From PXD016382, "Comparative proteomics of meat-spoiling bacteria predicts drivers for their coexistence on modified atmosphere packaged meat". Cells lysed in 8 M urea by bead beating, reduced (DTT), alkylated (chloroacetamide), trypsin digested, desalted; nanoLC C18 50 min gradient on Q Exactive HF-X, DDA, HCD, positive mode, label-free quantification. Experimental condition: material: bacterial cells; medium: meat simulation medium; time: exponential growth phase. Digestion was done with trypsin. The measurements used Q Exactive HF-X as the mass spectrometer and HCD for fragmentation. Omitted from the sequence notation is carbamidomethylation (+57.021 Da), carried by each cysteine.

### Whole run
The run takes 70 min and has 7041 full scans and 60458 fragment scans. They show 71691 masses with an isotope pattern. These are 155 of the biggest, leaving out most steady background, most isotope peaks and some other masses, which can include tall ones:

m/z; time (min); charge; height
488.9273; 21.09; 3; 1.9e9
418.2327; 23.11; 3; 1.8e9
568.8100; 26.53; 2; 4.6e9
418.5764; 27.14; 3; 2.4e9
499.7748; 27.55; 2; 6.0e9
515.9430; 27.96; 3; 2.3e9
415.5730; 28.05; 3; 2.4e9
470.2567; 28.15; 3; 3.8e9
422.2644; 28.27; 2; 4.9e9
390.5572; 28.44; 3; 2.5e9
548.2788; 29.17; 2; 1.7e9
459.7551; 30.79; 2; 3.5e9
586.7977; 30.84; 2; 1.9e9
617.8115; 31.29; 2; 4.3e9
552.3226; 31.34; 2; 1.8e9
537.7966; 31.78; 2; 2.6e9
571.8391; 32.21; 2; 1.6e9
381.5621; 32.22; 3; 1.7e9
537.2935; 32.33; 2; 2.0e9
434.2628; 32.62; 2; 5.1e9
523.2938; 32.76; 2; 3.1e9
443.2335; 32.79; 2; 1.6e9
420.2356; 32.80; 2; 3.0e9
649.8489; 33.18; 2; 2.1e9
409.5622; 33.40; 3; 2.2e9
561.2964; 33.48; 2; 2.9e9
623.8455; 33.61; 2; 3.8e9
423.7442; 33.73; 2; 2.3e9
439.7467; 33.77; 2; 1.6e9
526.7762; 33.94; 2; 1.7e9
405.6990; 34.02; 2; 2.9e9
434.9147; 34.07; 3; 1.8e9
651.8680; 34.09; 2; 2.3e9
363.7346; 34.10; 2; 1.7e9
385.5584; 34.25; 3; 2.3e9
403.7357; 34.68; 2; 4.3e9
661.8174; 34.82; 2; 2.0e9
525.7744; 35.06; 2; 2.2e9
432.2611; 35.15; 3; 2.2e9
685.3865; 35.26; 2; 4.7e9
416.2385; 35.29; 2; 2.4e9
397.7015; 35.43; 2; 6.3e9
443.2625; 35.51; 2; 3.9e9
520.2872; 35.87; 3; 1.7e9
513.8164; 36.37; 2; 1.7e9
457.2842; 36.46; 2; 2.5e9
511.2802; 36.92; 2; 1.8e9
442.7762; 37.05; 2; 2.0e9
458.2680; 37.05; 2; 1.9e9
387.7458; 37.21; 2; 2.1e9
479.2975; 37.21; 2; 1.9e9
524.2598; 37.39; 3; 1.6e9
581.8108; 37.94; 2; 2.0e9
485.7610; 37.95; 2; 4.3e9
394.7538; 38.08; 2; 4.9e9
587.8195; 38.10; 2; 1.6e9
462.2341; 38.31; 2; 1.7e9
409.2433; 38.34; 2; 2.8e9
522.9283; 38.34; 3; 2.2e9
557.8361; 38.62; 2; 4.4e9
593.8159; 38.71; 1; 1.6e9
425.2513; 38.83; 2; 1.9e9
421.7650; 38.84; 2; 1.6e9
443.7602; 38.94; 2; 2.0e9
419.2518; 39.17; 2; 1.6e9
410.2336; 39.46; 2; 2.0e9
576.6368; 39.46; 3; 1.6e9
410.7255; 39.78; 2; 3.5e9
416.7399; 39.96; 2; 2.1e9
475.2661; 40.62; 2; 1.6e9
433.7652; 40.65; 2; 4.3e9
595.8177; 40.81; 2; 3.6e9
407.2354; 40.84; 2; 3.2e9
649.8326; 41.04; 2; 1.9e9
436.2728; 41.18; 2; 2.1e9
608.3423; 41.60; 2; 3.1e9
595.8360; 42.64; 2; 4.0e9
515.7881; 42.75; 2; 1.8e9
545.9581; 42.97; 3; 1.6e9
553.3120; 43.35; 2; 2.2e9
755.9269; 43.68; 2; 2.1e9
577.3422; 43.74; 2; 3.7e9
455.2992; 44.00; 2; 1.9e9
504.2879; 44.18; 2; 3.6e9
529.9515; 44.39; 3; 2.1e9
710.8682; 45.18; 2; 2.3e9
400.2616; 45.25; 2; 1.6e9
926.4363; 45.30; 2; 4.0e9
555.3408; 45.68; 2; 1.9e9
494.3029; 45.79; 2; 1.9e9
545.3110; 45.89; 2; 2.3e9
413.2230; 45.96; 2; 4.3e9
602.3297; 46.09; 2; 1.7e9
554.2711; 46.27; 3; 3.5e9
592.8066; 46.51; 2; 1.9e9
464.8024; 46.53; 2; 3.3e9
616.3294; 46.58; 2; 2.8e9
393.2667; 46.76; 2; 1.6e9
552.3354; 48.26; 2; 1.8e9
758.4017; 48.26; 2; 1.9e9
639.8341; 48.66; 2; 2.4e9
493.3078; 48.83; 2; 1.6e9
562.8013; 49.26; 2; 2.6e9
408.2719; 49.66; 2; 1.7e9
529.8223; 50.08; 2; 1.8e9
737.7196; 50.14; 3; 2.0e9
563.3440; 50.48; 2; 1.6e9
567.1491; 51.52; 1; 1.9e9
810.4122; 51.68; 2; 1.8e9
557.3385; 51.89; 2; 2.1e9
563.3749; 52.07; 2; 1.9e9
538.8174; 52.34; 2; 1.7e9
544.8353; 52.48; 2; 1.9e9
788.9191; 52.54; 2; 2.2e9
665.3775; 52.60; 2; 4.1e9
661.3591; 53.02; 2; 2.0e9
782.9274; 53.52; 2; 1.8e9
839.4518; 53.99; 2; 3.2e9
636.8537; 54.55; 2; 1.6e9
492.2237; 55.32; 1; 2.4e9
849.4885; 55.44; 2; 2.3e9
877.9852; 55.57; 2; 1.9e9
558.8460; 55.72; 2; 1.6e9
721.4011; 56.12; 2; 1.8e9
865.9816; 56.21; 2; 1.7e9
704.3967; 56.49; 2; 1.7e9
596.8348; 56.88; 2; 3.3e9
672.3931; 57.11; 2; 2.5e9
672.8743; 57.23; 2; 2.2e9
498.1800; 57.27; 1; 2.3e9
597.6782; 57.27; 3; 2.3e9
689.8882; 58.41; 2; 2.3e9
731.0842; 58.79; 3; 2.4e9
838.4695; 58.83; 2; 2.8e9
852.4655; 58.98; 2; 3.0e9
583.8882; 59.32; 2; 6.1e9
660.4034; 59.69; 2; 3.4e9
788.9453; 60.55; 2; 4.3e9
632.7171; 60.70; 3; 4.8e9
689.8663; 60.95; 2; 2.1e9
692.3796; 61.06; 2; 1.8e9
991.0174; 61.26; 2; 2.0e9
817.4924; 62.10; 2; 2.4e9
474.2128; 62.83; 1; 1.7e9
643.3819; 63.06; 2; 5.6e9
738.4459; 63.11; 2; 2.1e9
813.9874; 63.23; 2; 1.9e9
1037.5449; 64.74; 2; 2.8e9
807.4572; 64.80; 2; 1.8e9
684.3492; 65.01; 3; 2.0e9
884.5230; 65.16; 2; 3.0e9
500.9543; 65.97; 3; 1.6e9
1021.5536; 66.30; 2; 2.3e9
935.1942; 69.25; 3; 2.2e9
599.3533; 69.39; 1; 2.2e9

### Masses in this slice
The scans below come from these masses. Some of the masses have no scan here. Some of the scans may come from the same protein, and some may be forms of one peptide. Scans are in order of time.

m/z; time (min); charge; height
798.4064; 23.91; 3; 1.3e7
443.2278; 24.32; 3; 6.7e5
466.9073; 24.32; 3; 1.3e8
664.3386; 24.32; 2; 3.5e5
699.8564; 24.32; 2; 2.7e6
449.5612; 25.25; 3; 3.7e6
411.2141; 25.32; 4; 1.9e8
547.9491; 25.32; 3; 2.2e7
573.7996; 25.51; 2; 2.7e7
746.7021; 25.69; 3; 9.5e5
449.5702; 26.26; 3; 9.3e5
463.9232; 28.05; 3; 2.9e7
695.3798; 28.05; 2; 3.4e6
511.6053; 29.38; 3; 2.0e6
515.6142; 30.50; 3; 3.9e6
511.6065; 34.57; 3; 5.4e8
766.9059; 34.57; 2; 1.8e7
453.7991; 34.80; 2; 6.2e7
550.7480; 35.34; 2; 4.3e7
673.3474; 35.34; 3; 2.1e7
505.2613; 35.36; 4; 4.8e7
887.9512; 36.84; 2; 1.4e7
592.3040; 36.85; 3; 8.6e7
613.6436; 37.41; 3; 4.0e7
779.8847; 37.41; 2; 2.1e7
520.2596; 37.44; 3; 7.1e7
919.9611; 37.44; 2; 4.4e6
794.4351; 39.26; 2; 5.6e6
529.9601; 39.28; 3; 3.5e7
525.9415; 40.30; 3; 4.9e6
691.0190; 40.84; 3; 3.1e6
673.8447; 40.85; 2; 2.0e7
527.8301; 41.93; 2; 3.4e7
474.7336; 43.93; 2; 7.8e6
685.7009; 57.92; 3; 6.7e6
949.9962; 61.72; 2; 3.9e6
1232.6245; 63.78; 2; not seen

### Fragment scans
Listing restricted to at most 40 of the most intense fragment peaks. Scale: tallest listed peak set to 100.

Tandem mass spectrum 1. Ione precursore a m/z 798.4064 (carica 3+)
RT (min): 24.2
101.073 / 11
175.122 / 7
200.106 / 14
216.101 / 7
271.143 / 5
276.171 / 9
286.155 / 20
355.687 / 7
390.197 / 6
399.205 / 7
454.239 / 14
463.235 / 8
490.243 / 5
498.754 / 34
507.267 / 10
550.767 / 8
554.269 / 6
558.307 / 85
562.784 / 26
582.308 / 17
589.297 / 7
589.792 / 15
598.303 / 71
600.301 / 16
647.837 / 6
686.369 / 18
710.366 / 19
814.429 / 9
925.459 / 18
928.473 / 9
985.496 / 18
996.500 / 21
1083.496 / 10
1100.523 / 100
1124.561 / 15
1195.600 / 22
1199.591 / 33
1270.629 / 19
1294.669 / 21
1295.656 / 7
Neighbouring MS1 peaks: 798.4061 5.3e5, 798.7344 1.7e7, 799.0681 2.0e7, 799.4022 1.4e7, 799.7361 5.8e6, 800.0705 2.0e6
Possible identities:
* REPAQQSQAQAVNGNQQPNATR - 0.99
Fragment matches: {"imm Q": 101.073, "y(1)": 175.122, "int. AQ": 200.106, "int. QS": 216.101, "y(5)-NH3^2": 271.143, "y(2)": 276.171, "b(2)": 286.155, "b(6)^2": 355.687, "b(7)-H2O^2": 390.197, "b(7)^2": 399.205, "b(8)^2": 463.235, "b(9)-NH3^2": 490.243, "b(9)^2": 498.754, "b(10)-NH3^2": 554.269, "y(5)": 558.307, "b(10)^2": 562.784, "b(5)": 582.308, "b(11)-H2O^2": 589.297, "b(11)-NH3^2": 589.792, "b(11)^2": 598.303, "b(12)^2": 647.837, "y(6)": 686.369, "b(6)": 710.366, "y(7)": 814.429, "b(8)": 925.459, "y(8)": 928.473, "y(9)": 985.496, "b(9)": 996.500, "b(10)": 1124.561, "b(11)": 1195.600, "b(12)": 1294.669}

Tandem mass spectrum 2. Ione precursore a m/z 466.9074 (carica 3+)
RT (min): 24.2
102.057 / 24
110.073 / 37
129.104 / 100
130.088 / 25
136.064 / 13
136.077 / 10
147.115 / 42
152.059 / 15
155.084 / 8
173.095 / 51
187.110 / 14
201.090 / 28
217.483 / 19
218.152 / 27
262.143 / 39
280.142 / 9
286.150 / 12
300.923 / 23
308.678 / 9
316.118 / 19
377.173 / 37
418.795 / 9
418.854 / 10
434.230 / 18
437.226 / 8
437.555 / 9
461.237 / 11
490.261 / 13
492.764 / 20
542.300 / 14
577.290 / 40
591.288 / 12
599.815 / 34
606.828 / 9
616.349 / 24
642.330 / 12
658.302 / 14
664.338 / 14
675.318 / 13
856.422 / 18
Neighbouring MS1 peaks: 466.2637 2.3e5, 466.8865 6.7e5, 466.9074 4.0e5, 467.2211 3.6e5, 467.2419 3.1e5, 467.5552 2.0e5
Possible identities:
* AEDVKDVAHSEAK - 0.99
Fragment matches: {"imm E": 102.057, "imm H": 110.073, "y(1)-H2O": 129.104, "y(1)-NH3": 130.088, "y(1)": 147.115, "a(2)": 173.095, "b(2)": 201.090, "y(2)": 218.152, "y(5)^2": 286.150, "b(3)": 316.118, "y(4)": 434.230, "y(9)^2": 492.764, "y(10)^2": 542.300, "b(11)^2": 591.288, "y(11)^2": 599.815, "y(6)": 642.330, "y(12)^2": 664.338, "y(8)": 856.422}

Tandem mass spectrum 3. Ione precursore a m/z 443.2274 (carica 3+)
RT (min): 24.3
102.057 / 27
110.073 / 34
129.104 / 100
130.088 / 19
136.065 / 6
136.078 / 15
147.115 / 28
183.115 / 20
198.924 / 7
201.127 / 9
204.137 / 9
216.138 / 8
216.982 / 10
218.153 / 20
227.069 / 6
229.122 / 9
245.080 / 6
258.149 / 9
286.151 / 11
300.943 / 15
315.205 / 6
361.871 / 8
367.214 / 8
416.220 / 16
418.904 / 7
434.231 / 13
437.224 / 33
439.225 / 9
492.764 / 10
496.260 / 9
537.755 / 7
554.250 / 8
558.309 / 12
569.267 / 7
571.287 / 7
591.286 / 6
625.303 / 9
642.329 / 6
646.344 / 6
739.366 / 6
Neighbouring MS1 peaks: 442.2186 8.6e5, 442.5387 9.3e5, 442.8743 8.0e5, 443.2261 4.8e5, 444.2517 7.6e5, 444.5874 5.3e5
Compared with scan 2, this peptide measures about 71.04 Da lighter. The two peak together, so the shorter may have broken off the longer in the ion source. Recurring here: that scan's y(1), y(2), y(4), y(5)^2, y(6) and y(9)^2. Shifted by that mass: scan 2's b(3) to 245.080 (b(2) here).
Possible identities:
* EDVKDVAHSEAK - 0.99
Fragment matches: {"a(1)": 102.057, "imm H": 110.073, "y(1)-H2O": 129.104, "y(1)-NH3": 130.088, "y(1)": 147.115, "y(2)-NH3": 201.127, "y(2)": 218.153, "b(2)-H2O": 227.069, "b(2)": 245.080, "y(5)^2": 286.151, "y(10)^3": 361.871, "y(4)-H2O": 416.220, "y(4)": 434.231, "precursor-H2O^3": 437.224, "y(9)^2": 492.764, "b(5)-H2O": 569.267, "y(5)": 571.287, "b(11)^2": 591.286, "y(6)-NH3": 625.303, "y(6)": 642.329, "b(7)-H2O": 739.366}

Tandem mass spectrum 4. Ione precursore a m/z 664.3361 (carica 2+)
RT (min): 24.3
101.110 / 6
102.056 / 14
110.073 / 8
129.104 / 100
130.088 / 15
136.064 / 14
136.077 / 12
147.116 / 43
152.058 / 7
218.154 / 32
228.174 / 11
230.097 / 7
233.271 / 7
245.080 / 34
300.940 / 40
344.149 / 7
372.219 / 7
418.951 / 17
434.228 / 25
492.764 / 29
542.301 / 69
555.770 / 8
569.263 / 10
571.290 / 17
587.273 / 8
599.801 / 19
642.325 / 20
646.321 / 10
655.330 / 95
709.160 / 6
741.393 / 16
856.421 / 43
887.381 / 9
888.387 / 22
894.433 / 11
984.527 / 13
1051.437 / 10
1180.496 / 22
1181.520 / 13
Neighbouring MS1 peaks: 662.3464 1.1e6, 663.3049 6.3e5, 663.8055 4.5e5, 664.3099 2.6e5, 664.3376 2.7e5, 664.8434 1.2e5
Same neutral mass as scan 3, in a different charge state and at about the same time. Recurring here: scan 3's b(2), y(1), y(2), y(4), y(5), y(6) and y(9)^2.
Possible identities:
* EDVKDVAHSEAK - 0.99
Fragment matches: {"imm K": 101.110, "a(1)": 102.056, "imm H": 110.073, "y(1)-H2O": 129.104, "y(1)-NH3": 130.088, "y(1)": 147.116, "y(2)": 218.154, "int. VK": 228.174, "b(2)": 245.080, "b(3)": 344.149, "y(4)": 434.228, "y(9)^2": 492.764, "y(10)^2": 542.301, "b(10)^2": 555.770, "b(5)-H2O": 569.263, "y(5)": 571.290, "b(5)": 587.273, "y(11)^2": 599.801, "y(6)": 642.325, "precursor-H2O^2": 655.330, "y(7)": 741.393, "y(8)": 856.421, "b(8)": 894.433, "y(9)": 984.527}

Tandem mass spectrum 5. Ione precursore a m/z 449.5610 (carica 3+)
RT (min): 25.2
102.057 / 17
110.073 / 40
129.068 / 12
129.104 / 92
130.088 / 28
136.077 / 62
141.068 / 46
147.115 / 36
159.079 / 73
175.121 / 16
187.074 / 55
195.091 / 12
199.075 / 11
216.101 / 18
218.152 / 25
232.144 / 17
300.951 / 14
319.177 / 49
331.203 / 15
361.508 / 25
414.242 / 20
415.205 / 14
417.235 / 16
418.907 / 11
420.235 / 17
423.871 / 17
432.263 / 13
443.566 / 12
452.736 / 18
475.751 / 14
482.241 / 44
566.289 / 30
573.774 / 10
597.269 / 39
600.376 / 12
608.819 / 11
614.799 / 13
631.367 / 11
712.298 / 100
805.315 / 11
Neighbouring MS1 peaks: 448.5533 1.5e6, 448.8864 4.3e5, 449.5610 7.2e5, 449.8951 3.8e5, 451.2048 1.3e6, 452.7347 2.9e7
Possible identities:
* TNYEAHHYIAK - 0.99
Fragment matches: {"imm E": 102.057, "imm H": 110.073, "y(1)-H2O": 129.104, "y(1)-NH3": 130.088, "imm Y": 136.077, "y(1)": 147.115, "b(2)-NH3": 199.075, "b(2)": 216.101, "y(2)": 218.152, "y(7)^2": 420.235, "y(8)-H2O^2": 475.751, "y(9)^2": 566.289, "y(10)-NH3^2": 614.799, "y(5)": 631.367}

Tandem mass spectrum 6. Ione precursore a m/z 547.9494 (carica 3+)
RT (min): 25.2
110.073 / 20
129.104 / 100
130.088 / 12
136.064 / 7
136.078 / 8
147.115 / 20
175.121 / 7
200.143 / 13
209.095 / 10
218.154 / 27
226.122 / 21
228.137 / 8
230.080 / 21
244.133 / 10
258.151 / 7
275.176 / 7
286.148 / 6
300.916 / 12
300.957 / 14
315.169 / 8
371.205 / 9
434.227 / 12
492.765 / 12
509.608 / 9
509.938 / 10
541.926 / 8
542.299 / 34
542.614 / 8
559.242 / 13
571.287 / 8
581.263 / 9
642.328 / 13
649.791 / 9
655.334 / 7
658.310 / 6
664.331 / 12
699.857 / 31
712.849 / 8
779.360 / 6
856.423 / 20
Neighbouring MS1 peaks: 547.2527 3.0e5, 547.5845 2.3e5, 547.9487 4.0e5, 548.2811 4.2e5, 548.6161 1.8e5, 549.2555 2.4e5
Against scan 2, the neutral mass is about 243.13 Da heavier. Recurring here: that scan's y(2), y(4), y(5)^2, y(6), y(8), y(9)^2, y(10)^2 and y(12)^2. Shifted by that mass, divided by the ion's charge: scan 2's b(3) to 559.242 (b(5) here), b(11)^2 to 712.849 (b(13)^2 here).
Possible identities:
* DKAEDVKDVAHSEAK - 0.99
Fragment matches: {"imm H": 110.073, "y(1)-H2O": 129.104, "y(1)-NH3": 130.088, "y(1)": 147.115, "y(2)-H2O": 200.143, "y(2)": 218.154, "b(2)-H2O": 226.122, "b(2)": 244.133, "y(5)^2": 286.148, "b(3)": 315.169, "y(7)^2": 371.205, "y(4)": 434.227, "y(9)^2": 492.765, "y(14)^3": 509.608, "y(14)^3 iso1": 509.938, "y(10)^2": 542.299, "b(5)": 559.242, "y(5)": 571.287, "y(6)": 642.328, "y(12)-H2O^2": 655.334, "b(6)": 658.310, "y(12)^2": 664.331, "y(13)^2": 699.857, "b(13)^2": 712.849, "y(8)": 856.423}

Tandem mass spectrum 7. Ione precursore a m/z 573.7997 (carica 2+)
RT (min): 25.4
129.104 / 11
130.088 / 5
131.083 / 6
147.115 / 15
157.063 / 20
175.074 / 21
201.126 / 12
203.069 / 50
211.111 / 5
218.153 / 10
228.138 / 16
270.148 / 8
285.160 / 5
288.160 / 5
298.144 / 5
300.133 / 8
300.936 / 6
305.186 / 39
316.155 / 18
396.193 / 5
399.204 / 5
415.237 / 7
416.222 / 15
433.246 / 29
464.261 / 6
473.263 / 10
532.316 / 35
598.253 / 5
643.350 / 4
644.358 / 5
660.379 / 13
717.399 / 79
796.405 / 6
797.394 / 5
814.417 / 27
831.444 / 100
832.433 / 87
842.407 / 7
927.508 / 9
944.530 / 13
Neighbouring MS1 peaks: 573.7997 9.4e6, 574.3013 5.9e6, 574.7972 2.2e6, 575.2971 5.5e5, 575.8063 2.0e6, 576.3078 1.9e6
Possible identities:
* SDINGQVQSAK - 0.99
Fragment matches: {"y(1)-H2O": 129.104, "y(1)-NH3": 130.088, "y(1)": 147.115, "a(2)": 175.074, "y(2)-NH3": 201.126, "b(2)": 203.069, "y(2)": 218.153, "int. IN": 228.138, "int. ING": 285.160, "a(3)": 288.160, "b(3)-H2O": 298.144, "int. NGQ": 300.133, "y(3)": 305.186, "b(3)": 316.155, "int. NGQV": 399.204, "y(4)-H2O": 415.237, "y(8)^2": 416.222, "y(4)": 433.246, "y(5)": 532.316, "b(6)-NH3": 598.253, "y(6)-NH3": 643.350, "y(6)": 660.379, "y(7)": 717.399, "y(8)-NH3": 814.417, "y(8)": 831.444, "b(8)": 842.407, "y(9)-NH3": 927.508, "y(9)": 944.530}

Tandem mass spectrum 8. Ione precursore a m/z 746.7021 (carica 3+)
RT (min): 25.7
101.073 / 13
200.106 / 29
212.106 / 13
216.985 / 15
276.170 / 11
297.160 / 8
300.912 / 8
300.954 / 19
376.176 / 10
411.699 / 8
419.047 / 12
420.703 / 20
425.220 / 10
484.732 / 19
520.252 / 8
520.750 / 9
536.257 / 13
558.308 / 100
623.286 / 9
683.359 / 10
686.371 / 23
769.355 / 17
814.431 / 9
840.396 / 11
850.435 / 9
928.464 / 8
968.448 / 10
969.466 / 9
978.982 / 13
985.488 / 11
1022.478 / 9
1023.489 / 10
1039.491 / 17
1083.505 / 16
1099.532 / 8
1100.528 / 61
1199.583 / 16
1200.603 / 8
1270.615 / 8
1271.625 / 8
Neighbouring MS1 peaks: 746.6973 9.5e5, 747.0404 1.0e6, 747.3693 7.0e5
Against scan 1, this peptide measures about 155.11 Da lighter. Recurring here: scan 1's y(2), y(5), y(6), y(7), y(8) and y(9).
Possible identities:
* EPAQQSQAQAVN(deam)GNQQPNATR - 0.98
Fragment matches: {"imm Q": 101.073, "int. AQ": 200.106, "int. PN": 212.106, "y(2)": 276.170, "int. PAQ": 297.160, "int. PAQQ": 425.220, "y(9)-NH3^2": 484.732, "b(5)-H2O": 536.257, "y(5)": 558.308, "b(6)-H2O": 623.286, "y(6)": 686.371, "b(7)": 769.355, "y(7)": 814.431, "b(8)": 840.396, "y(8)": 928.464, "b(9)": 968.448, "y(9)": 985.488, "b(10)-NH3": 1022.478, "b(10)-NH3 iso1": 1023.489, "b(10)": 1039.491, "y(10)-NH3": 1083.505, "y(10)": 1100.528, "y(11)": 1199.583, "y(12)": 1270.615, "y(12) iso1": 1271.625}

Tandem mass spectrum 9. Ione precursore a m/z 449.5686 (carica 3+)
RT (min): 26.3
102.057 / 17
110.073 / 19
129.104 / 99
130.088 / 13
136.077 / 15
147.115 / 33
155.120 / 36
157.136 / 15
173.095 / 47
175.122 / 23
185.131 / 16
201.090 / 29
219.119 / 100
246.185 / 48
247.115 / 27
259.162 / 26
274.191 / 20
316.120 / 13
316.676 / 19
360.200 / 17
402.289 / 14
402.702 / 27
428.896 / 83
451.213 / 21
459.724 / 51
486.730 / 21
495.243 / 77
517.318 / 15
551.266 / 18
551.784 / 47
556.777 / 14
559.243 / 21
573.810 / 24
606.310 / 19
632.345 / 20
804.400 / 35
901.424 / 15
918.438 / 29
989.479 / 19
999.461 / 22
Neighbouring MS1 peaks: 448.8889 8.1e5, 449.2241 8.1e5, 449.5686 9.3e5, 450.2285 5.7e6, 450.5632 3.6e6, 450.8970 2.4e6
Possible identities:
* AEDVKDKAEDVK - 0.90
Fragment matches: {"imm E": 102.057, "y(1)-H2O": 129.104, "y(1)-NH3": 130.088, "y(1)": 147.115, "a(2)": 173.095, "b(2)": 201.090, "y(2)": 246.185, "b(3)": 316.120, "b(10)^2": 551.266, "y(10)^2": 573.810}
Likely co-fragmented peptide: M(ox)VIANGDDDKVR [z=3] - y(1) 175.122, b(2) 247.115, y(2) 274.191, b(3) 360.200, y(3) 402.289, y(4) 517.318, y(5) 632.345, y(7) 804.400, y(8) 918.438, y(9) 989.479

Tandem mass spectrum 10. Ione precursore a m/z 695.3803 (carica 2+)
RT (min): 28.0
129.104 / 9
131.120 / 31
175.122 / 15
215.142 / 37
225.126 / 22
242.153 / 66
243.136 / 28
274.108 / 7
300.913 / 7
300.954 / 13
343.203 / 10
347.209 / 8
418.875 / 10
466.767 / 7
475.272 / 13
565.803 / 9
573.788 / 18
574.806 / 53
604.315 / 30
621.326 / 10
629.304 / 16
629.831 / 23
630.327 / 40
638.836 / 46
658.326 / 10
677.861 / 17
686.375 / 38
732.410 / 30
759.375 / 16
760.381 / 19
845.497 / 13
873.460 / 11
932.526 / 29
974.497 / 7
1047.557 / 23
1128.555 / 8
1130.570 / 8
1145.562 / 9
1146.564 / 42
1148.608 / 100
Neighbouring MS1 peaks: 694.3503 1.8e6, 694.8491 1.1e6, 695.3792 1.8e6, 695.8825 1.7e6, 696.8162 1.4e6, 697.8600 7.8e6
Possible identities:
* IQTDSLKEQTAR - 0.99
Fragment matches: {"y(1)": 175.122, "b(2)-NH3": 225.126, "b(2)": 242.153, "b(3)": 343.203, "y(3)": 347.209, "y(8)^2": 466.767, "y(4)": 475.272, "y(10)-H2O^2": 565.803, "y(10)^2": 574.806, "y(5)": 604.315, "y(11)-H2O^2": 629.831, "y(11)-NH3^2": 630.327, "y(11)^2": 638.836, "precursor-H2O^2": 686.375, "y(6)": 732.410, "y(7)": 845.497, "y(8)": 932.526, "y(9)": 1047.557, "y(10)": 1148.608}

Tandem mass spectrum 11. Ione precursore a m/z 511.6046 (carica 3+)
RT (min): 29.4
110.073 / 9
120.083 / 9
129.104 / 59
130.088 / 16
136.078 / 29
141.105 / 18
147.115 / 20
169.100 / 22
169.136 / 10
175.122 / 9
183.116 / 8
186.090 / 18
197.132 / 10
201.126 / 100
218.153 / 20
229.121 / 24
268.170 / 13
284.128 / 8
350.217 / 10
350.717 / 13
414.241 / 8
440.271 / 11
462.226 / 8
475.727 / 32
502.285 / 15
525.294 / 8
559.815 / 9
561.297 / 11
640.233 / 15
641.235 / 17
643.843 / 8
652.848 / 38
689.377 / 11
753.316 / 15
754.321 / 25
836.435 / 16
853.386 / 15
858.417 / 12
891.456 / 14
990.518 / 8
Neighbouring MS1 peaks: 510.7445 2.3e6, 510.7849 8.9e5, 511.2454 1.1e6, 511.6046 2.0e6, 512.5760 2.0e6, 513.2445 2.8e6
Possible identities:
* DLADKVSDKVDEAK - 0.99
Fragment matches: {"y(1)-H2O": 129.104, "y(1)-NH3": 130.088, "y(1)": 147.115, "a(2)": 201.126, "y(2)": 218.153, "b(2)": 229.121, "int. ADKV": 414.241, "y(4)": 462.226, "y(10)^2": 559.815, "y(5)": 561.297, "y(12)-H2O^2": 643.843, "y(12)^2": 652.848, "y(8)": 891.456, "y(9)": 990.518}

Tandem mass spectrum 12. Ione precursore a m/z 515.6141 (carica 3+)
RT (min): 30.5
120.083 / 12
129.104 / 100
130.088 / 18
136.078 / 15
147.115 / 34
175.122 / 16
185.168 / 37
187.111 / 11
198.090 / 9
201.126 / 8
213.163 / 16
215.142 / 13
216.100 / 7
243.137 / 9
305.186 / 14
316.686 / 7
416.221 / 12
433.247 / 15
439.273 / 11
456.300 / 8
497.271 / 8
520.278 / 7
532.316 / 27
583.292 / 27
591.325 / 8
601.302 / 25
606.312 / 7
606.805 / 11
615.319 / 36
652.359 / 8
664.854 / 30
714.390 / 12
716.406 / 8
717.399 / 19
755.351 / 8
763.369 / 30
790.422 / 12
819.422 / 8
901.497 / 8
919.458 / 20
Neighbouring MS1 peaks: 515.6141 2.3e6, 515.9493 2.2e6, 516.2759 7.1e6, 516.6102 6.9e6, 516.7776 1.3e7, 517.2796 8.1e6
Relative to scan 7, this peptide measures about 398.24 Da heavier. Shared peaks include that scan's y(1), y(3), y(4), y(5), y(7) and y(8)^2. Moved by the same mass: scan 7's b(2) to 601.302 (b(5) here), b(3) to 714.390 (b(6) here).
Possible identities:
* ELRSDINGQVQSAK - 0.99
Fragment matches: {"y(1)-H2O": 129.104, "y(1)-NH3": 130.088, "y(1)": 147.115, "y(2)-NH3": 201.126, "a(2)": 215.142, "b(2)": 243.137, "y(3)": 305.186, "y(8)^2": 416.221, "y(4)": 433.247, "y(5)": 532.316, "b(5)-H2O": 583.292, "b(5)": 601.302, "b(6)": 714.390, "y(7)": 717.399}

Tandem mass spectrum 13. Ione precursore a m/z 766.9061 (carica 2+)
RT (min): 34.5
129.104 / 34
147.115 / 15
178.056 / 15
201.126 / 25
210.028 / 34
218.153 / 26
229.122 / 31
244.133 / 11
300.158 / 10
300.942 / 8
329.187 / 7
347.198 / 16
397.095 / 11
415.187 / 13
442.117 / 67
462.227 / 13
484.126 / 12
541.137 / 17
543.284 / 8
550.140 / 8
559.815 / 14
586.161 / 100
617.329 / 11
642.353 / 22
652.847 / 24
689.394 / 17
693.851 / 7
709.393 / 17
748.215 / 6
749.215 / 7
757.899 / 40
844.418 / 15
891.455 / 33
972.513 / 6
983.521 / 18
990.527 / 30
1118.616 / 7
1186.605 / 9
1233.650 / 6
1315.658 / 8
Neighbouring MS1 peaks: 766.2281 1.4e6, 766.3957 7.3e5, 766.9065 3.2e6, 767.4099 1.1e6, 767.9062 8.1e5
Same neutral mass as scan 11, at another charge, but 5 min later. Recurring here: scan 11's b(2), y(1), y(2), y(4), y(8), y(9), y(10)^2 and y(12)^2.
Possible identities:
* DLADKVSDKVDEAK - 0.99
Fragment matches: {"y(1)-H2O": 129.104, "y(1)": 147.115, "a(2)": 201.126, "y(2)": 218.153, "b(2)": 229.122, "int. DK": 244.133, "b(3)": 300.158, "y(3)-H2O": 329.187, "y(3)": 347.198, "b(4)": 415.187, "y(4)": 462.227, "b(5)": 543.284, "y(10)^2": 559.815, "y(11)^2": 617.329, "b(6)": 642.353, "y(12)^2": 652.847, "y(6)": 689.394, "b(13)^2": 693.851, "y(13)^2": 709.393, "precursor-H2O^2": 757.899, "b(8)": 844.418, "y(8)": 891.455, "b(9)": 972.513, "y(9)": 990.527, "y(10)": 1118.616, "b(11)": 1186.605, "y(11)": 1233.650, "b(12)": 1315.658}

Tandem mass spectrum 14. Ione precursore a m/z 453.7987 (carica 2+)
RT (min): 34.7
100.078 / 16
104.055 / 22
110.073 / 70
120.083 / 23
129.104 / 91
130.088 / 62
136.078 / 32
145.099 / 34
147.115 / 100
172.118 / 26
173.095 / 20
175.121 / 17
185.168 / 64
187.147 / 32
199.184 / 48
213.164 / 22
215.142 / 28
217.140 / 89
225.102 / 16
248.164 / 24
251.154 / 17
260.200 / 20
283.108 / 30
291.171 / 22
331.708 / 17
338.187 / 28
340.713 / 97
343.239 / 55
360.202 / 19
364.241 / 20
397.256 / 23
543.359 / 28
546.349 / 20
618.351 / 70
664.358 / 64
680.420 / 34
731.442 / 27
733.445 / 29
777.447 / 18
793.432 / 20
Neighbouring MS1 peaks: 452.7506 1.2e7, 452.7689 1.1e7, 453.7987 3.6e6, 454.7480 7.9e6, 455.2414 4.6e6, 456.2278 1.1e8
Possible identities:
* LLHSIPVK - 0.99
Fragment matches: {"imm H": 110.073, "y(1)-H2O": 129.104, "y(1)-NH3": 130.088, "y(1)": 147.115, "a(2)": 199.184, "y(6)-H2O^2": 331.708, "int. LHS": 338.187, "y(6)^2": 340.713, "y(3)": 343.239, "b(3)": 364.241, "y(7)^2": 397.256, "y(5)": 543.359, "b(5)-H2O": 546.349, "y(6)": 680.420}

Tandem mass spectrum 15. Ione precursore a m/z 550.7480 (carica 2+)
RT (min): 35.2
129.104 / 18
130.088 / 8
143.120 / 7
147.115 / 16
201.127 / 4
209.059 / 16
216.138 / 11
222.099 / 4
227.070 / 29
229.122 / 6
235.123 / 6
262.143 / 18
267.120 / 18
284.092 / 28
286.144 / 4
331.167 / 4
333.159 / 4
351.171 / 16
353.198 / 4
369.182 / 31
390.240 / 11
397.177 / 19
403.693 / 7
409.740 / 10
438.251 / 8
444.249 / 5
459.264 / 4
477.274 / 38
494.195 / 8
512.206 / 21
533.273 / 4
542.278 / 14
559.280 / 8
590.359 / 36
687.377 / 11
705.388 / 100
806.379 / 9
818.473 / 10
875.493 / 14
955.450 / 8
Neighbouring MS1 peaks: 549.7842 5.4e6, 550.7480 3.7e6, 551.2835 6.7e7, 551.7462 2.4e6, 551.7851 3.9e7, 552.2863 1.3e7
Possible identities:
* SLSSDDFSDK - 0.40
Fragment matches: {"y(1)-NH3": 130.088, "y(1)": 147.115, "b(2)": 201.127, "y(2)": 262.143, "y(3)-H2O": 331.167}

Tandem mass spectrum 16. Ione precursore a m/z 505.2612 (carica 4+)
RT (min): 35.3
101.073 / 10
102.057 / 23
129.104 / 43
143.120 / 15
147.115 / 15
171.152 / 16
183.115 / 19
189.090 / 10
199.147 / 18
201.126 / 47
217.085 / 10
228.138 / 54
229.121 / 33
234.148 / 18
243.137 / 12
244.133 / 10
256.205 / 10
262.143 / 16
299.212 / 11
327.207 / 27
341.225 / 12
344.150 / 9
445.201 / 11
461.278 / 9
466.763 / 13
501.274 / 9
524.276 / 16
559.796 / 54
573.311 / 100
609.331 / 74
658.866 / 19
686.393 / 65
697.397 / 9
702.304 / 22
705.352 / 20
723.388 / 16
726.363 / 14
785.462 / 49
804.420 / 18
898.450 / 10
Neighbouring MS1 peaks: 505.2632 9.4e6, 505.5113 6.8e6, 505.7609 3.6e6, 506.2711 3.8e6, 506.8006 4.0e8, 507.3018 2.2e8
Possible identities:
* VEDTQEVVADKVDEAKDK - 0.99
Fragment matches: {"imm Q": 101.073, "imm E": 102.057, "y(1)-H2O": 129.104, "y(1)": 147.115, "int. VV-CO": 171.152, "int. DT-CO": 189.090, "int. VV": 199.147, "a(2)": 201.126, "int. DT": 217.085, "b(2)": 229.121, "y(2)-H2O": 244.133, "y(2)": 262.143, "b(3)": 344.150, "b(4)": 445.201, "y(4)": 461.278, "y(8)^2": 466.763, "y(9)^2": 524.276, "y(10)^2": 559.796, "y(11)^2": 609.331, "y(12)^2": 658.866, "b(6)": 702.304, "y(6)": 705.352, "y(13)^2": 723.388, "y(7)": 804.420}

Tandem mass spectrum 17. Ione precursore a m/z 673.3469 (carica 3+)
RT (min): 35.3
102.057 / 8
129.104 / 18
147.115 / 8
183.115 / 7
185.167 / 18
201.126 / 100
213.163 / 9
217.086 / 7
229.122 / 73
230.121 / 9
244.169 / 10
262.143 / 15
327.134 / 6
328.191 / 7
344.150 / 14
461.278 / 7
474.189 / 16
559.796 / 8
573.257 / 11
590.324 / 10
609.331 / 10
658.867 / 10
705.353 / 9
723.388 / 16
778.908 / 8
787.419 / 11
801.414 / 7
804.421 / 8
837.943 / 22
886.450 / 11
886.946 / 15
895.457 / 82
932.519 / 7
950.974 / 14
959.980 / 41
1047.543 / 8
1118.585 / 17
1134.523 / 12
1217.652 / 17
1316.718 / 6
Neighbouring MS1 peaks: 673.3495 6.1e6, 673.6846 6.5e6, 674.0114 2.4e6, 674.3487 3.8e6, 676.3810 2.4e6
Same neutral mass as scan 16, in a different charge state and at about the same time. The peaks in common include scan 16's y(2), y(4), y(6), y(7), y(10)^2, y(11)^2, y(12)^2 and y(13)^2.
Possible identities:
* VEDTQEVVADKVDEAKDK - 0.99
Fragment matches: {"imm E": 102.057, "y(1)-H2O": 129.104, "y(1)": 147.115, "a(2)": 201.126, "int. DT": 217.086, "b(2)": 229.122, "y(2)": 262.143, "int. EVV": 328.191, "b(3)": 344.150, "y(4)": 461.278, "int. EDTQ": 474.189, "y(10)^2": 559.796, "b(5)": 573.257, "y(5)": 590.324, "y(11)^2": 609.331, "y(12)^2": 658.867, "y(6)": 705.353, "y(13)^2": 723.388, "y(14)-NH3^2": 778.908, "y(14)^2": 787.419, "y(7)": 804.421, "y(15)^2": 837.943, "y(16)-H2O^2": 886.450, "y(16)-NH3^2": 886.946, "y(16)^2": 895.457, "y(8)": 932.519, "y(17)-H2O^2": 950.974, "y(17)^2": 959.980, "y(9)": 1047.543, "y(10)": 1118.585, "y(11)": 1217.652, "y(12)": 1316.718}

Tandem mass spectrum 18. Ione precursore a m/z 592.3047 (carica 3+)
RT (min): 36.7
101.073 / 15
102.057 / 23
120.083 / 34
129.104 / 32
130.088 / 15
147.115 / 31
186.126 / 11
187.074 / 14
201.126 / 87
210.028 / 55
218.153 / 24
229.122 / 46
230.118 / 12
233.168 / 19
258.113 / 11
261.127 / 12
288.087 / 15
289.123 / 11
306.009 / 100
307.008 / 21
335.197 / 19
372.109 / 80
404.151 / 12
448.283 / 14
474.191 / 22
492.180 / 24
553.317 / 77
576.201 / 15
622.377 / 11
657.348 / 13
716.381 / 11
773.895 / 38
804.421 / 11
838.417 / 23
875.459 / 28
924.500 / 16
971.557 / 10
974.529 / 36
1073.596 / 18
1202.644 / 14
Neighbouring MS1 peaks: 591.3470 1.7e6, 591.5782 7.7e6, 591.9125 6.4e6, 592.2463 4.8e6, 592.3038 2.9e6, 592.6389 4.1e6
Relative to scan 16, the neutral mass is about 243.12 Da lighter. Shared peaks include scan 16's b(2) and y(1). Shifted by that mass: scan 16's y(4) to 218.153 (y(2) here).
Possible identities:
* VEDTQEVVADKVDEAK - 0.99
Fragment matches: {"imm Q": 101.073, "imm E": 102.057, "y(1)-H2O": 129.104, "y(1)-NH3": 130.088, "y(1)": 147.115, "a(2)": 201.126, "y(2)": 218.153, "b(2)": 229.122, "int. EDTQ": 474.191, "b(12)^2": 657.348, "y(13)^2": 716.381, "y(14)^2": 773.895, "y(7)": 804.421, "y(15)^2": 838.417, "y(8)": 875.459, "y(9)": 974.529, "y(10)": 1073.596, "y(11)": 1202.644}

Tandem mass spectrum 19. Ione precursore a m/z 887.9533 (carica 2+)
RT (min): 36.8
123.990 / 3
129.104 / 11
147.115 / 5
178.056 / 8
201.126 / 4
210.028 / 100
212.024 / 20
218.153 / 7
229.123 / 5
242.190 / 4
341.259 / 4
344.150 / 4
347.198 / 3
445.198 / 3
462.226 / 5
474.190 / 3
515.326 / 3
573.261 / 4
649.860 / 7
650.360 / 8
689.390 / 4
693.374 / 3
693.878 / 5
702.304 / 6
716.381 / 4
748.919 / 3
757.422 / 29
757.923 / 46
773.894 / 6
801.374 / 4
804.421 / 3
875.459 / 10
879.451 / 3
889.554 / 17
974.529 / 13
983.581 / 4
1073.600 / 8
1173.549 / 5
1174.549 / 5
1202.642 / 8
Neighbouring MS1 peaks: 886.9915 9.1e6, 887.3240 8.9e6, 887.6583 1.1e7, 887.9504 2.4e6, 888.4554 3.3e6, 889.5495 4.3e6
Same neutral mass as scan 18, at another charge and at about the same time. The peaks in common include scan 18's y(2), y(7), y(8), y(9), y(10), y(11), y(13)^2 and y(14)^2.
Possible identities:
* VEDTQEVVADKVDEAK - 0.99
Fragment matches: {"y(1)-H2O": 129.104, "y(1)": 147.115, "a(2)": 201.126, "y(2)": 218.153, "b(2)": 229.123, "b(3)": 344.150, "y(3)": 347.198, "b(4)": 445.198, "y(4)": 462.226, "int. EDTQ": 474.190, "b(5)": 573.261, "y(6)": 689.390, "b(6)": 702.304, "y(13)^2": 716.381, "y(14)^2": 773.894, "b(7)": 801.374, "y(7)": 804.421, "y(8)": 875.459, "y(9)": 974.529, "y(10)": 1073.600, "y(11)": 1202.642}

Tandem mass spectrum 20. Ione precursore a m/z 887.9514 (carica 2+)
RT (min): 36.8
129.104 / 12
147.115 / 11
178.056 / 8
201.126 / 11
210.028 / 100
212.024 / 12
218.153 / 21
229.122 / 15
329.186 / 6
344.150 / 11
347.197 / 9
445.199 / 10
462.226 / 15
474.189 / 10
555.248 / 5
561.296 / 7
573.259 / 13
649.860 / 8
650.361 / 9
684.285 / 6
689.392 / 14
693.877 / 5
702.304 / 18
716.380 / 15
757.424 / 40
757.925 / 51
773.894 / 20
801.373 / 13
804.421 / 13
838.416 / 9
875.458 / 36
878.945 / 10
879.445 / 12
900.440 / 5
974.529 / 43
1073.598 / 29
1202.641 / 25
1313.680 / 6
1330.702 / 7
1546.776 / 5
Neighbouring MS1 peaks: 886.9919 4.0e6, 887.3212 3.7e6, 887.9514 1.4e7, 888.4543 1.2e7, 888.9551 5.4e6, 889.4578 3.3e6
Same precursor as scan 19 and at about the same time. Recurring here: that scan's y(6), y(7), y(8), y(9), y(10), y(11), y(13)^2 and y(14)^2.
Possible identities:
* VEDTQEVVADKVDEAK - 0.99
Fragment matches: {"y(1)-H2O": 129.104, "y(1)": 147.115, "a(2)": 201.126, "y(2)": 218.153, "b(2)": 229.122, "y(3)-H2O": 329.186, "b(3)": 344.150, "y(3)": 347.197, "b(4)": 445.199, "y(4)": 462.226, "int. EDTQ": 474.189, "b(5)-H2O": 555.248, "y(5)": 561.296, "b(5)": 573.259, "y(6)": 689.392, "b(6)": 702.304, "y(13)^2": 716.380, "y(14)^2": 773.894, "b(7)": 801.373, "y(7)": 804.421, "y(15)^2": 838.416, "y(8)": 875.458, "precursor-H2O^2": 878.945, "precursor-NH3^2": 879.445, "b(8)": 900.440, "y(9)": 974.529, "y(10)": 1073.598, "y(11)": 1202.641, "b(12)": 1313.680, "y(12)": 1330.702, "y(14)": 1546.776}

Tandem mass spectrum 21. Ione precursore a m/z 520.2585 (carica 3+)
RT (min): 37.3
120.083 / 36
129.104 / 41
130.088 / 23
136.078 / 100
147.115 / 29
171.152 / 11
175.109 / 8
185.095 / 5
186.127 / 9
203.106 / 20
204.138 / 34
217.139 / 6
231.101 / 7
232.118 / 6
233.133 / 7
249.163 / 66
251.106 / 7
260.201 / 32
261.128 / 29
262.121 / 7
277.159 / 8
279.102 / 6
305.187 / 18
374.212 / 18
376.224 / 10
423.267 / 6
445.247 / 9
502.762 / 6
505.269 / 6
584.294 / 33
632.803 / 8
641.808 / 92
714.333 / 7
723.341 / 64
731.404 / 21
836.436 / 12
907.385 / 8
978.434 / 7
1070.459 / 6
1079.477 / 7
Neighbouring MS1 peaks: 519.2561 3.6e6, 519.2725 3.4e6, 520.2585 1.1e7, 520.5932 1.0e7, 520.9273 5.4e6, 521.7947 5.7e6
Possible identities:
* LYDYDRVEEATGK - 0.99
Fragment matches: {"y(1)-H2O": 129.104, "y(1)-NH3": 130.088, "imm Y": 136.078, "y(1)": 147.115, "y(2)-H2O": 186.127, "y(2)": 204.138, "a(2)": 249.163, "int. YD-CO": 251.106, "b(2)": 277.159, "int. YD": 279.102, "y(3)": 305.187, "y(4)": 376.224, "y(8)^2": 445.247, "y(9)^2": 502.762, "y(5)": 505.269, "y(10)^2": 584.294, "y(11)-H2O^2": 632.803, "y(11)^2": 641.808, "y(12)-H2O^2": 714.333, "y(12)^2": 723.341}

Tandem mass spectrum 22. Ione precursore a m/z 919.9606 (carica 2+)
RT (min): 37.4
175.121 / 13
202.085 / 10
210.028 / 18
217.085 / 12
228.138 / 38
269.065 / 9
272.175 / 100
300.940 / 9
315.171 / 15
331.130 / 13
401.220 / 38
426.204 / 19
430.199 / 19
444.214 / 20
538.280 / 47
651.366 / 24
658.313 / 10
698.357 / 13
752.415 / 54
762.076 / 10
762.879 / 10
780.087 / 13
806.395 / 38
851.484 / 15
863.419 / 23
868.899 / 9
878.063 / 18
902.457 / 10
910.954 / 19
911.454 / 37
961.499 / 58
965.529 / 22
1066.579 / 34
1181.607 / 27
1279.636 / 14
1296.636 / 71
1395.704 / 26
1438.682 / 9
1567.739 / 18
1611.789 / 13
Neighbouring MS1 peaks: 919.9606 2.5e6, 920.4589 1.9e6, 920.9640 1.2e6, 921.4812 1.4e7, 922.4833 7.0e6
Possible identities:
* INSEVDDTNVTLHEPR - 0.99
Fragment matches: {"y(1)": 175.121, "int. NS": 202.085, "int. SE": 217.085, "b(2)": 228.138, "y(2)": 272.175, "b(3)": 315.171, "int. NSE": 331.130, "y(3)": 401.220, "b(4)-H2O": 426.204, "int. NSEV": 430.199, "b(4)": 444.214, "y(4)": 538.280, "y(5)": 651.366, "b(6)": 658.313, "y(12)^2": 698.357, "y(6)": 752.415, "y(13)^2": 762.879, "y(14)^2": 806.395, "y(7)": 851.484, "y(15)^2": 863.419, "precursor-H2O^2": 910.954, "precursor-NH3^2": 911.454, "y(8)": 965.529, "y(9)": 1066.579, "y(10)": 1181.607, "y(11)": 1296.636, "y(12)": 1395.704, "b(14)": 1567.739, "y(14)": 1611.789}

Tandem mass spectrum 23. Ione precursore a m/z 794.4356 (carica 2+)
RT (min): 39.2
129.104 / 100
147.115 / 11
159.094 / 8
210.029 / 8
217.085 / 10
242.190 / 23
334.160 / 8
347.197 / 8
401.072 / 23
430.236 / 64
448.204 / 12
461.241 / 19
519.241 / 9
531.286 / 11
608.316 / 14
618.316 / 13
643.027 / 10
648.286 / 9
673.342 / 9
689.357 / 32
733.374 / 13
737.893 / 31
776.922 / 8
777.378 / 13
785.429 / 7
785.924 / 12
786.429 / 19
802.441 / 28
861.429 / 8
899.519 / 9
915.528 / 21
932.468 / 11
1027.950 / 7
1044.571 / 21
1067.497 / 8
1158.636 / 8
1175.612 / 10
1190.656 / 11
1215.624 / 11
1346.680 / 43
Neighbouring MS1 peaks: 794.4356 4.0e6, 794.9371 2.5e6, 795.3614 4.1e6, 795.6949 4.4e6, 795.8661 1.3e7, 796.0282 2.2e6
Possible identities:
* LKGNMEIIASTPGEK - 0.99
Fragment matches: {"y(1)-H2O": 129.104, "y(1)": 147.115, "b(2)": 242.190, "y(4)": 430.236, "y(5)": 531.286, "y(6)": 618.316, "b(6)": 673.342, "y(7)": 689.357, "y(14)^2": 737.893, "precursor-H2O^2": 785.429, "precursor-NH3^2": 785.924, "b(7)": 786.429, "y(8)": 802.441, "b(8)": 899.519, "y(9)": 915.528, "y(10)": 1044.571, "b(11)": 1158.636, "y(11)": 1175.612, "y(13)": 1346.680}

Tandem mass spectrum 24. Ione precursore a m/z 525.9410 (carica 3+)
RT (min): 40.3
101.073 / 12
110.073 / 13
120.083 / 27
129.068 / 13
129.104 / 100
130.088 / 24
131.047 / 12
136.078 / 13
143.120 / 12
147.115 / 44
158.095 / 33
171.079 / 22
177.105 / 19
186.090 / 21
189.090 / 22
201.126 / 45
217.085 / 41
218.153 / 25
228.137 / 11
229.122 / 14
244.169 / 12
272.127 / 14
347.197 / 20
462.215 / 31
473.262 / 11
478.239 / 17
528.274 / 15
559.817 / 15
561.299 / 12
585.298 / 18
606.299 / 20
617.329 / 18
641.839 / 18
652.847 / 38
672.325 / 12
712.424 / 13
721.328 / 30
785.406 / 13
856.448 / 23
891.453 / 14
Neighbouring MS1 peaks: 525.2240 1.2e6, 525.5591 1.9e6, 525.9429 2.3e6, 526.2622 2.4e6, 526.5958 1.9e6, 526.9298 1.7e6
Compared with scan 13, the neutral mass is about 43.00 Da heavier. Shared peaks include that scan's y(1), y(2), y(3), y(8), y(10)^2, y(11)^2 and y(12)^2. Moved by the same mass: scan 13's b(2) to 272.127.
Possible identities:
* (carb)-DLADKVSDKVDEAK - 0.80
Fragment matches: {"y(1)-H2O": 129.104, "y(1)-NH3": 130.088, "a(1)": 131.047, "y(1)": 147.115, "y(2)-NH3": 201.126, "y(2)": 218.153, "b(2)": 272.127, "y(3)": 347.197, "y(13)^3": 473.262, "y(10)^2": 559.817, "y(5)": 561.299, "y(11)^2": 617.329, "y(12)^2": 652.847, "y(8)": 891.453}

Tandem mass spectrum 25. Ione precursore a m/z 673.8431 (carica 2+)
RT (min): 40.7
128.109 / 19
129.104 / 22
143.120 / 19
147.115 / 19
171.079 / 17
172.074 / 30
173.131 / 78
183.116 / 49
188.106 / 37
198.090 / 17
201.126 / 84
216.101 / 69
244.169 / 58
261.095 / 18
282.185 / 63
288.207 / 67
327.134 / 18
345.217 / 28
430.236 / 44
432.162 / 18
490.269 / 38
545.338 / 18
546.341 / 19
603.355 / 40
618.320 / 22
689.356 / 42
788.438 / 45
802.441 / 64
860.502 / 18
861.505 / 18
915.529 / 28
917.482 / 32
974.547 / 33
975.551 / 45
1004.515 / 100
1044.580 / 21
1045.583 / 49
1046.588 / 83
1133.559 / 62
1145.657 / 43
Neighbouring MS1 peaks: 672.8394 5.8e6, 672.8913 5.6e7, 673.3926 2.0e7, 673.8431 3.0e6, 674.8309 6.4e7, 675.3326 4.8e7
Relative to scan 23, the neutral mass is about 241.18 Da lighter. Shared peaks include scan 23's y(1), y(4), y(6), y(7), y(8), y(9) and y(10). Shifted by that mass: scan 23's b(6) to 432.162 (b(4) here).
Possible identities:
* GNMEIIASTPGEK - 0.99
Fragment matches: {"y(1)-H2O": 129.104, "y(1)": 147.115, "b(2)": 172.074, "y(4)": 430.236, "b(4)": 432.162, "y(6)": 618.320, "y(7)": 689.356, "y(8)": 802.441, "y(9)": 915.529, "y(10)": 1044.580}
Likely co-fragmented peptide: NTESENALSDLR [z=2] - b(2) 216.101, y(2) 288.207, y(4) 490.269, y(5) 603.355, y(7) 788.438, y(8) 917.482, y(9) 1004.515, y(10) 1133.559

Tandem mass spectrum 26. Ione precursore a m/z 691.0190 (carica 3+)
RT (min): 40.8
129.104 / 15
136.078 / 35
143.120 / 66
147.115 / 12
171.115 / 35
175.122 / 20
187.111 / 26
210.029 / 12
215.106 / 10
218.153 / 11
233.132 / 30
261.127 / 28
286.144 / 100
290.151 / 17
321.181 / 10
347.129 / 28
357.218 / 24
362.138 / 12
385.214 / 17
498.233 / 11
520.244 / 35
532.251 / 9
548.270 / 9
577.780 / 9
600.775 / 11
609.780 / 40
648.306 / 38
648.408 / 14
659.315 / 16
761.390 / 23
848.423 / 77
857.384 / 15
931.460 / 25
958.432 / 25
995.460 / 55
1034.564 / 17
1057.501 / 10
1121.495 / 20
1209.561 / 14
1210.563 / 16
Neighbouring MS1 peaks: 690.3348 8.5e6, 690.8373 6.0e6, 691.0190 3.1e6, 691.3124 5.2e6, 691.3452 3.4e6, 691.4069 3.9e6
Possible identities: not identified

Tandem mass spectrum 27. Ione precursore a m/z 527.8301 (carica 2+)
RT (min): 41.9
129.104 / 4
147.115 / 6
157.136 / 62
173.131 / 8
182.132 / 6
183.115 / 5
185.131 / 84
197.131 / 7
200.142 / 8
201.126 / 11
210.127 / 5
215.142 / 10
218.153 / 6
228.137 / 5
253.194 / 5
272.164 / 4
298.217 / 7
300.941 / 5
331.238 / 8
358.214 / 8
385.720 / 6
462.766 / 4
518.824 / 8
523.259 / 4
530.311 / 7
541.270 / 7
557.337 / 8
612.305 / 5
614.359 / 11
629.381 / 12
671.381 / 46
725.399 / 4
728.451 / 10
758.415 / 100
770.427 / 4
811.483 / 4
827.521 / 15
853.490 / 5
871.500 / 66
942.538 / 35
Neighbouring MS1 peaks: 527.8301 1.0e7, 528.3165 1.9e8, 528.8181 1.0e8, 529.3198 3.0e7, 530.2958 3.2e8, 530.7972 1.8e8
Possible identities:
* QVVVVNLQR - 0.90
Fragment matches: {"a(2)": 200.142, "b(2)-H2O": 210.127, "b(2)": 228.137, "precursor-H2O^2": 518.824, "y(4)": 530.311, "y(5)": 629.381, "y(6)": 728.451, "y(7)": 827.521}
Likely co-fragmented peptide: IALSGGPELAK [z=2] - y(1) 147.115, b(2) 185.131, y(2) 218.153, b(3) 298.217, y(3) 331.238, y(5) 557.337, y(6) 614.359, y(7) 671.381, y(8) 758.415, y(9) 871.500, y(10) 942.538

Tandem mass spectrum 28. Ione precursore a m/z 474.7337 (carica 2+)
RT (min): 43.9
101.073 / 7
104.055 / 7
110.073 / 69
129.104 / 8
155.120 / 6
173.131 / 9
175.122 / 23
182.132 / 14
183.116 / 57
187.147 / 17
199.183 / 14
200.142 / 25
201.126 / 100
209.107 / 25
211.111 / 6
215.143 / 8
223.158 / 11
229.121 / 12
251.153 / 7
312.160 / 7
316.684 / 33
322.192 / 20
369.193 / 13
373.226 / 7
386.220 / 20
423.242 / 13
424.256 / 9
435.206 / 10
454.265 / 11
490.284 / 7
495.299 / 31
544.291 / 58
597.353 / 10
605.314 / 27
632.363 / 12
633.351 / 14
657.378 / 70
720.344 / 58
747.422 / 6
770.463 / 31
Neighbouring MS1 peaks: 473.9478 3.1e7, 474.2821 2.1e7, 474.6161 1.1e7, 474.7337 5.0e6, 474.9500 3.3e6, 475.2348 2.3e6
Possible identities:
* DIDGLMER - 0.98
Fragment matches: {"imm M": 104.055, "y(1)": 175.122, "a(2)": 201.126, "b(2)-H2O": 211.111, "b(2)": 229.121, "y(3)": 435.206, "y(5)": 605.314, "y(6)": 720.344}
Likely co-fragmented peptide: QVTLAHIIASPNR [z=3] - y(3) 386.220, y(5) 544.291, y(6) 657.378, y(7) 770.463

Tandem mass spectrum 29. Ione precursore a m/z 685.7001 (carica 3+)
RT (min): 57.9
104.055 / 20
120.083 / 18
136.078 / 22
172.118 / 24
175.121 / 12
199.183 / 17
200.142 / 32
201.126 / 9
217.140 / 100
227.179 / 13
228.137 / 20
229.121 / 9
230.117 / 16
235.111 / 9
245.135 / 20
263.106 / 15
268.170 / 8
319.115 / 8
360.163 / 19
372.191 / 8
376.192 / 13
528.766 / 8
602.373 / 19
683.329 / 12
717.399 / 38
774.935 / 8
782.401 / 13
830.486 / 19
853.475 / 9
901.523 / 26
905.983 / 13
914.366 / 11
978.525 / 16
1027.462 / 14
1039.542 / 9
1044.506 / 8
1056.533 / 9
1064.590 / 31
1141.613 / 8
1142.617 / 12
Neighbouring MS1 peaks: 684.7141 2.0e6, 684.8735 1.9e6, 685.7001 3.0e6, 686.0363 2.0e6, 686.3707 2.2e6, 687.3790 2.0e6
Possible identities:
* MIDFLSGNIYAIN(deam)GEIKR - 0.99
Fragment matches: {"imm M": 104.055, "imm F": 120.083, "imm Y": 136.078, "y(1)": 175.121, "y(3)-NH3^2": 200.142, "int. LS": 201.126, "a(2)": 217.140, "int. NI": 228.137, "int. ID": 229.121, "int. YA": 235.111, "b(2)": 245.135, "int. DF": 263.106, "b(3)": 360.163, "int. LSGN": 372.191, "int. IDF": 376.192, "y(5)": 602.373, "y(6)": 717.399, "y(14)^2": 774.935, "y(7)": 830.486, "y(8)": 901.523, "y(16)^2": 905.983, "y(9)": 1064.590}

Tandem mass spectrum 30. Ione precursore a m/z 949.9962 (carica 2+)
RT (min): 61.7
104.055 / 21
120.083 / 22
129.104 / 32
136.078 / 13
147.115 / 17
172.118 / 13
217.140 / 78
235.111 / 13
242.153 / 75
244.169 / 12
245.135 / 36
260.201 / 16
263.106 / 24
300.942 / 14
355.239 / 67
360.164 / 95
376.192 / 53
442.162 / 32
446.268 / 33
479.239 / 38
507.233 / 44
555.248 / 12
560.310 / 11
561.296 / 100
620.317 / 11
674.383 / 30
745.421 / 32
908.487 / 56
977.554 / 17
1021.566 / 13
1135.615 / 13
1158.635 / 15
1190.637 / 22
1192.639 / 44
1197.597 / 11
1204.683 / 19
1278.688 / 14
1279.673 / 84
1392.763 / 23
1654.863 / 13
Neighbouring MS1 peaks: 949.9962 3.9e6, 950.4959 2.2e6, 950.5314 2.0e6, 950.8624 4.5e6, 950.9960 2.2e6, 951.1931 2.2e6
Compared with scan 29, this peptide measures about 156.10 Da lighter. Shared peaks include that scan's b(2) and b(3). Moved by the same mass: that scan's y(5) to 446.268 (y(4) here), y(6) to 561.296 (y(5) here), y(7) to 674.383 (y(6) here), y(8) to 745.421 (y(7) here), y(9) to 908.487 (y(8) here).
Possible identities:
* MIDFLSGNIYAIN(deam)GEIK - 0.99
Fragment matches: {"imm M": 104.055, "imm F": 120.083, "y(1)-H2O": 129.104, "imm Y": 136.078, "y(1)": 147.115, "a(2)": 217.140, "int. YA": 235.111, "b(2)": 245.135, "y(2)": 260.201, "int. DF": 263.106, "b(3)": 360.164, "int. IDF": 376.192, "y(4)": 446.268, "a(4)": 479.239, "b(4)": 507.233, "y(5)": 561.296, "b(5)": 620.317, "y(6)": 674.383, "y(7)": 745.421, "y(8)": 908.487, "y(9)": 1021.566, "y(10)": 1135.615, "y(11)": 1192.639, "y(12)": 1279.673, "y(13)": 1392.763, "y(15)": 1654.863}

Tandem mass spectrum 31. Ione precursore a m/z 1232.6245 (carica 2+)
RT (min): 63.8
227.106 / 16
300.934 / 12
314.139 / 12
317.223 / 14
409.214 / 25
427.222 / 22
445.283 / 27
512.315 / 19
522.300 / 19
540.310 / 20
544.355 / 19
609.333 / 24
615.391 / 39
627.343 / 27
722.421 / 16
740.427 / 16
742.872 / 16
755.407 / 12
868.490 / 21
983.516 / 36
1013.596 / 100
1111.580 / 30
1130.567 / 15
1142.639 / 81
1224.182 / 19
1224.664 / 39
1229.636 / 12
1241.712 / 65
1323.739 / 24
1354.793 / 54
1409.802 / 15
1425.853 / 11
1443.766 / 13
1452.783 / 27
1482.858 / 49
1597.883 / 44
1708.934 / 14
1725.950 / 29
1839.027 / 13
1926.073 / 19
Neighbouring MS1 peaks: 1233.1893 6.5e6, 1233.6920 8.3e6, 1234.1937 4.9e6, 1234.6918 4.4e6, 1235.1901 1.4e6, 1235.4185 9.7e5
Possible identities:
* VISENMSM(ox)ITLVESPYFNVFK - 0.35
* VISENM(ox)SMITLVESPYFNVFK - 0.25
Fragment matches, assuming the first: {"y(8)-H2O": 983.516, "y(9)": 1130.567, "y(10)": 1229.636, "y(12)": 1443.766}

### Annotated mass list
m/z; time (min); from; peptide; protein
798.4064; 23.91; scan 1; REPAQQSQAQAVNGNQQPNATR; sepF
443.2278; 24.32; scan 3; EDVKDVAHSEAK; General stress protein (A0A1D2JXD2)
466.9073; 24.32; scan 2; AEDVKDVAHSEAK; General stress protein (A0A1D2JXD2)
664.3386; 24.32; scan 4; EDVKDVAHSEAK; General stress protein (A0A1D2JXD2)
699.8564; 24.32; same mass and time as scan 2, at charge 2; AEDVKDVAHSEAK; General stress protein (A0A1D2JXD2)
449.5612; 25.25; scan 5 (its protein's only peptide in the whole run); TNYEAHHYIAK; GNAT family N-acetyltransferase (A0A1D2LYJ5) (rests on one peptide)
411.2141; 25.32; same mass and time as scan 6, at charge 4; DKAEDVKDVAHSEAK; General stress protein (A0A1D2JXD2)
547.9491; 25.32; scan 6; DKAEDVKDVAHSEAK; General stress protein (A0A1D2JXD2)
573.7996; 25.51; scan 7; SDINGQVQSAK; General stress protein (A0A1D2JXD2)
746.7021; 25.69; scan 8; EPAQQSQAQAVN(deam)GNQQPNATR; sepF
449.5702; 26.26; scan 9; AEDVKDKAEDVK; General stress protein (A0A1D2JXD2)
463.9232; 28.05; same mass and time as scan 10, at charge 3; IQTDSLKEQTAR; General stress protein (A0A1D2JXD2)
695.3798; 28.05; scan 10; IQTDSLKEQTAR; General stress protein (A0A1D2JXD2)
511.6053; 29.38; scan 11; DLADKVSDKVDEAK; General stress protein (A0A1D2JXD2)
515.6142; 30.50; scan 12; ELRSDINGQVQSAK; General stress protein (A0A1D2JXD2)
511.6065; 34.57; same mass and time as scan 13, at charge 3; DLADKVSDKVDEAK; General stress protein (A0A1D2JXD2)
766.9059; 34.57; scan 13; DLADKVSDKVDEAK; General stress protein (A0A1D2JXD2)
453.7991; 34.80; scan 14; LLHSIPVK; manA
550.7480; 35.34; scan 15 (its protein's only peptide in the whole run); SLSSDDFSDK (only a guess); mdxE, if the peptide is right (rests on one peptide)
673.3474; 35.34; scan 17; VEDTQEVVADKVDEAKDK; General stress protein (A0A1D2JXD2)
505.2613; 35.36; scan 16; VEDTQEVVADKVDEAKDK; General stress protein (A0A1D2JXD2)
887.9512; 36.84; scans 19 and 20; VEDTQEVVADKVDEAK; General stress protein (A0A1D2JXD2)
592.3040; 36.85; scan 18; VEDTQEVVADKVDEAK; General stress protein (A0A1D2JXD2)
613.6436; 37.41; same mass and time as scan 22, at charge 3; INSEVDDTNVTLHEPR; sepF
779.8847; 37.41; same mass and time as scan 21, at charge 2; LYDYDRVEEATGK; manA
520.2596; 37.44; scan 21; LYDYDRVEEATGK; manA
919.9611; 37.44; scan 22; INSEVDDTNVTLHEPR; sepF
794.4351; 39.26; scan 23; LKGNMEIIASTPGEK; manA
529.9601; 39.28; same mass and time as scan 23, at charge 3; LKGNMEIIASTPGEK; manA
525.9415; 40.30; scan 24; (carb)-DLADKVSDKVDEAK (uncertain); General stress protein (A0A1D2JXD2), if the peptide is right
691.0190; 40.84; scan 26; unknown; -
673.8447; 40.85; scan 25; GNMEIIASTPGEK; manA
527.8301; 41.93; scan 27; QVVVVNLQR; sepF
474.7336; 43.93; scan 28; DIDGLMER; ctaB
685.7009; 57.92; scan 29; MIDFLSGNIYAIN(deam)GEIKR; sepF
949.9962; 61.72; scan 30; MIDFLSGNIYAIN(deam)GEIK; sepF
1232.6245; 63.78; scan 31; VISENMSM(ox)ITLVESPYFNVFK (only a guess); manA, if the peptide is right

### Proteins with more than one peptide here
- Scans 1, 8, 22, 27, 29 and 30: 6 peptides of Cell division protein SepF (sepF, A0A1D2LWH4). These scans cover residues 32-53, 72-87, 103-111 and 120-137 of its 165 residues.
- Scans 2, 3, 4, 6, 7, 9, 10, 11, 12, 13, 16, 17, 18, 19 and 20: 10 peptides of General stress protein (CNY62_10235, A0A1D2JXD2). These scans cover residues 37-50, 73-84, 122-139, 142-155 and 158-177 of its 196 residues. Scan 24 may belong here too.
- Scans 14, 21, 23 and 25: 4 peptides of Mannose-6-phosphate isomerase (manA, A0A1D2LZA3). These scans cover residues 151-158, 192-204 and 304-318 of its 320 residues. Scan 31 may belong here too.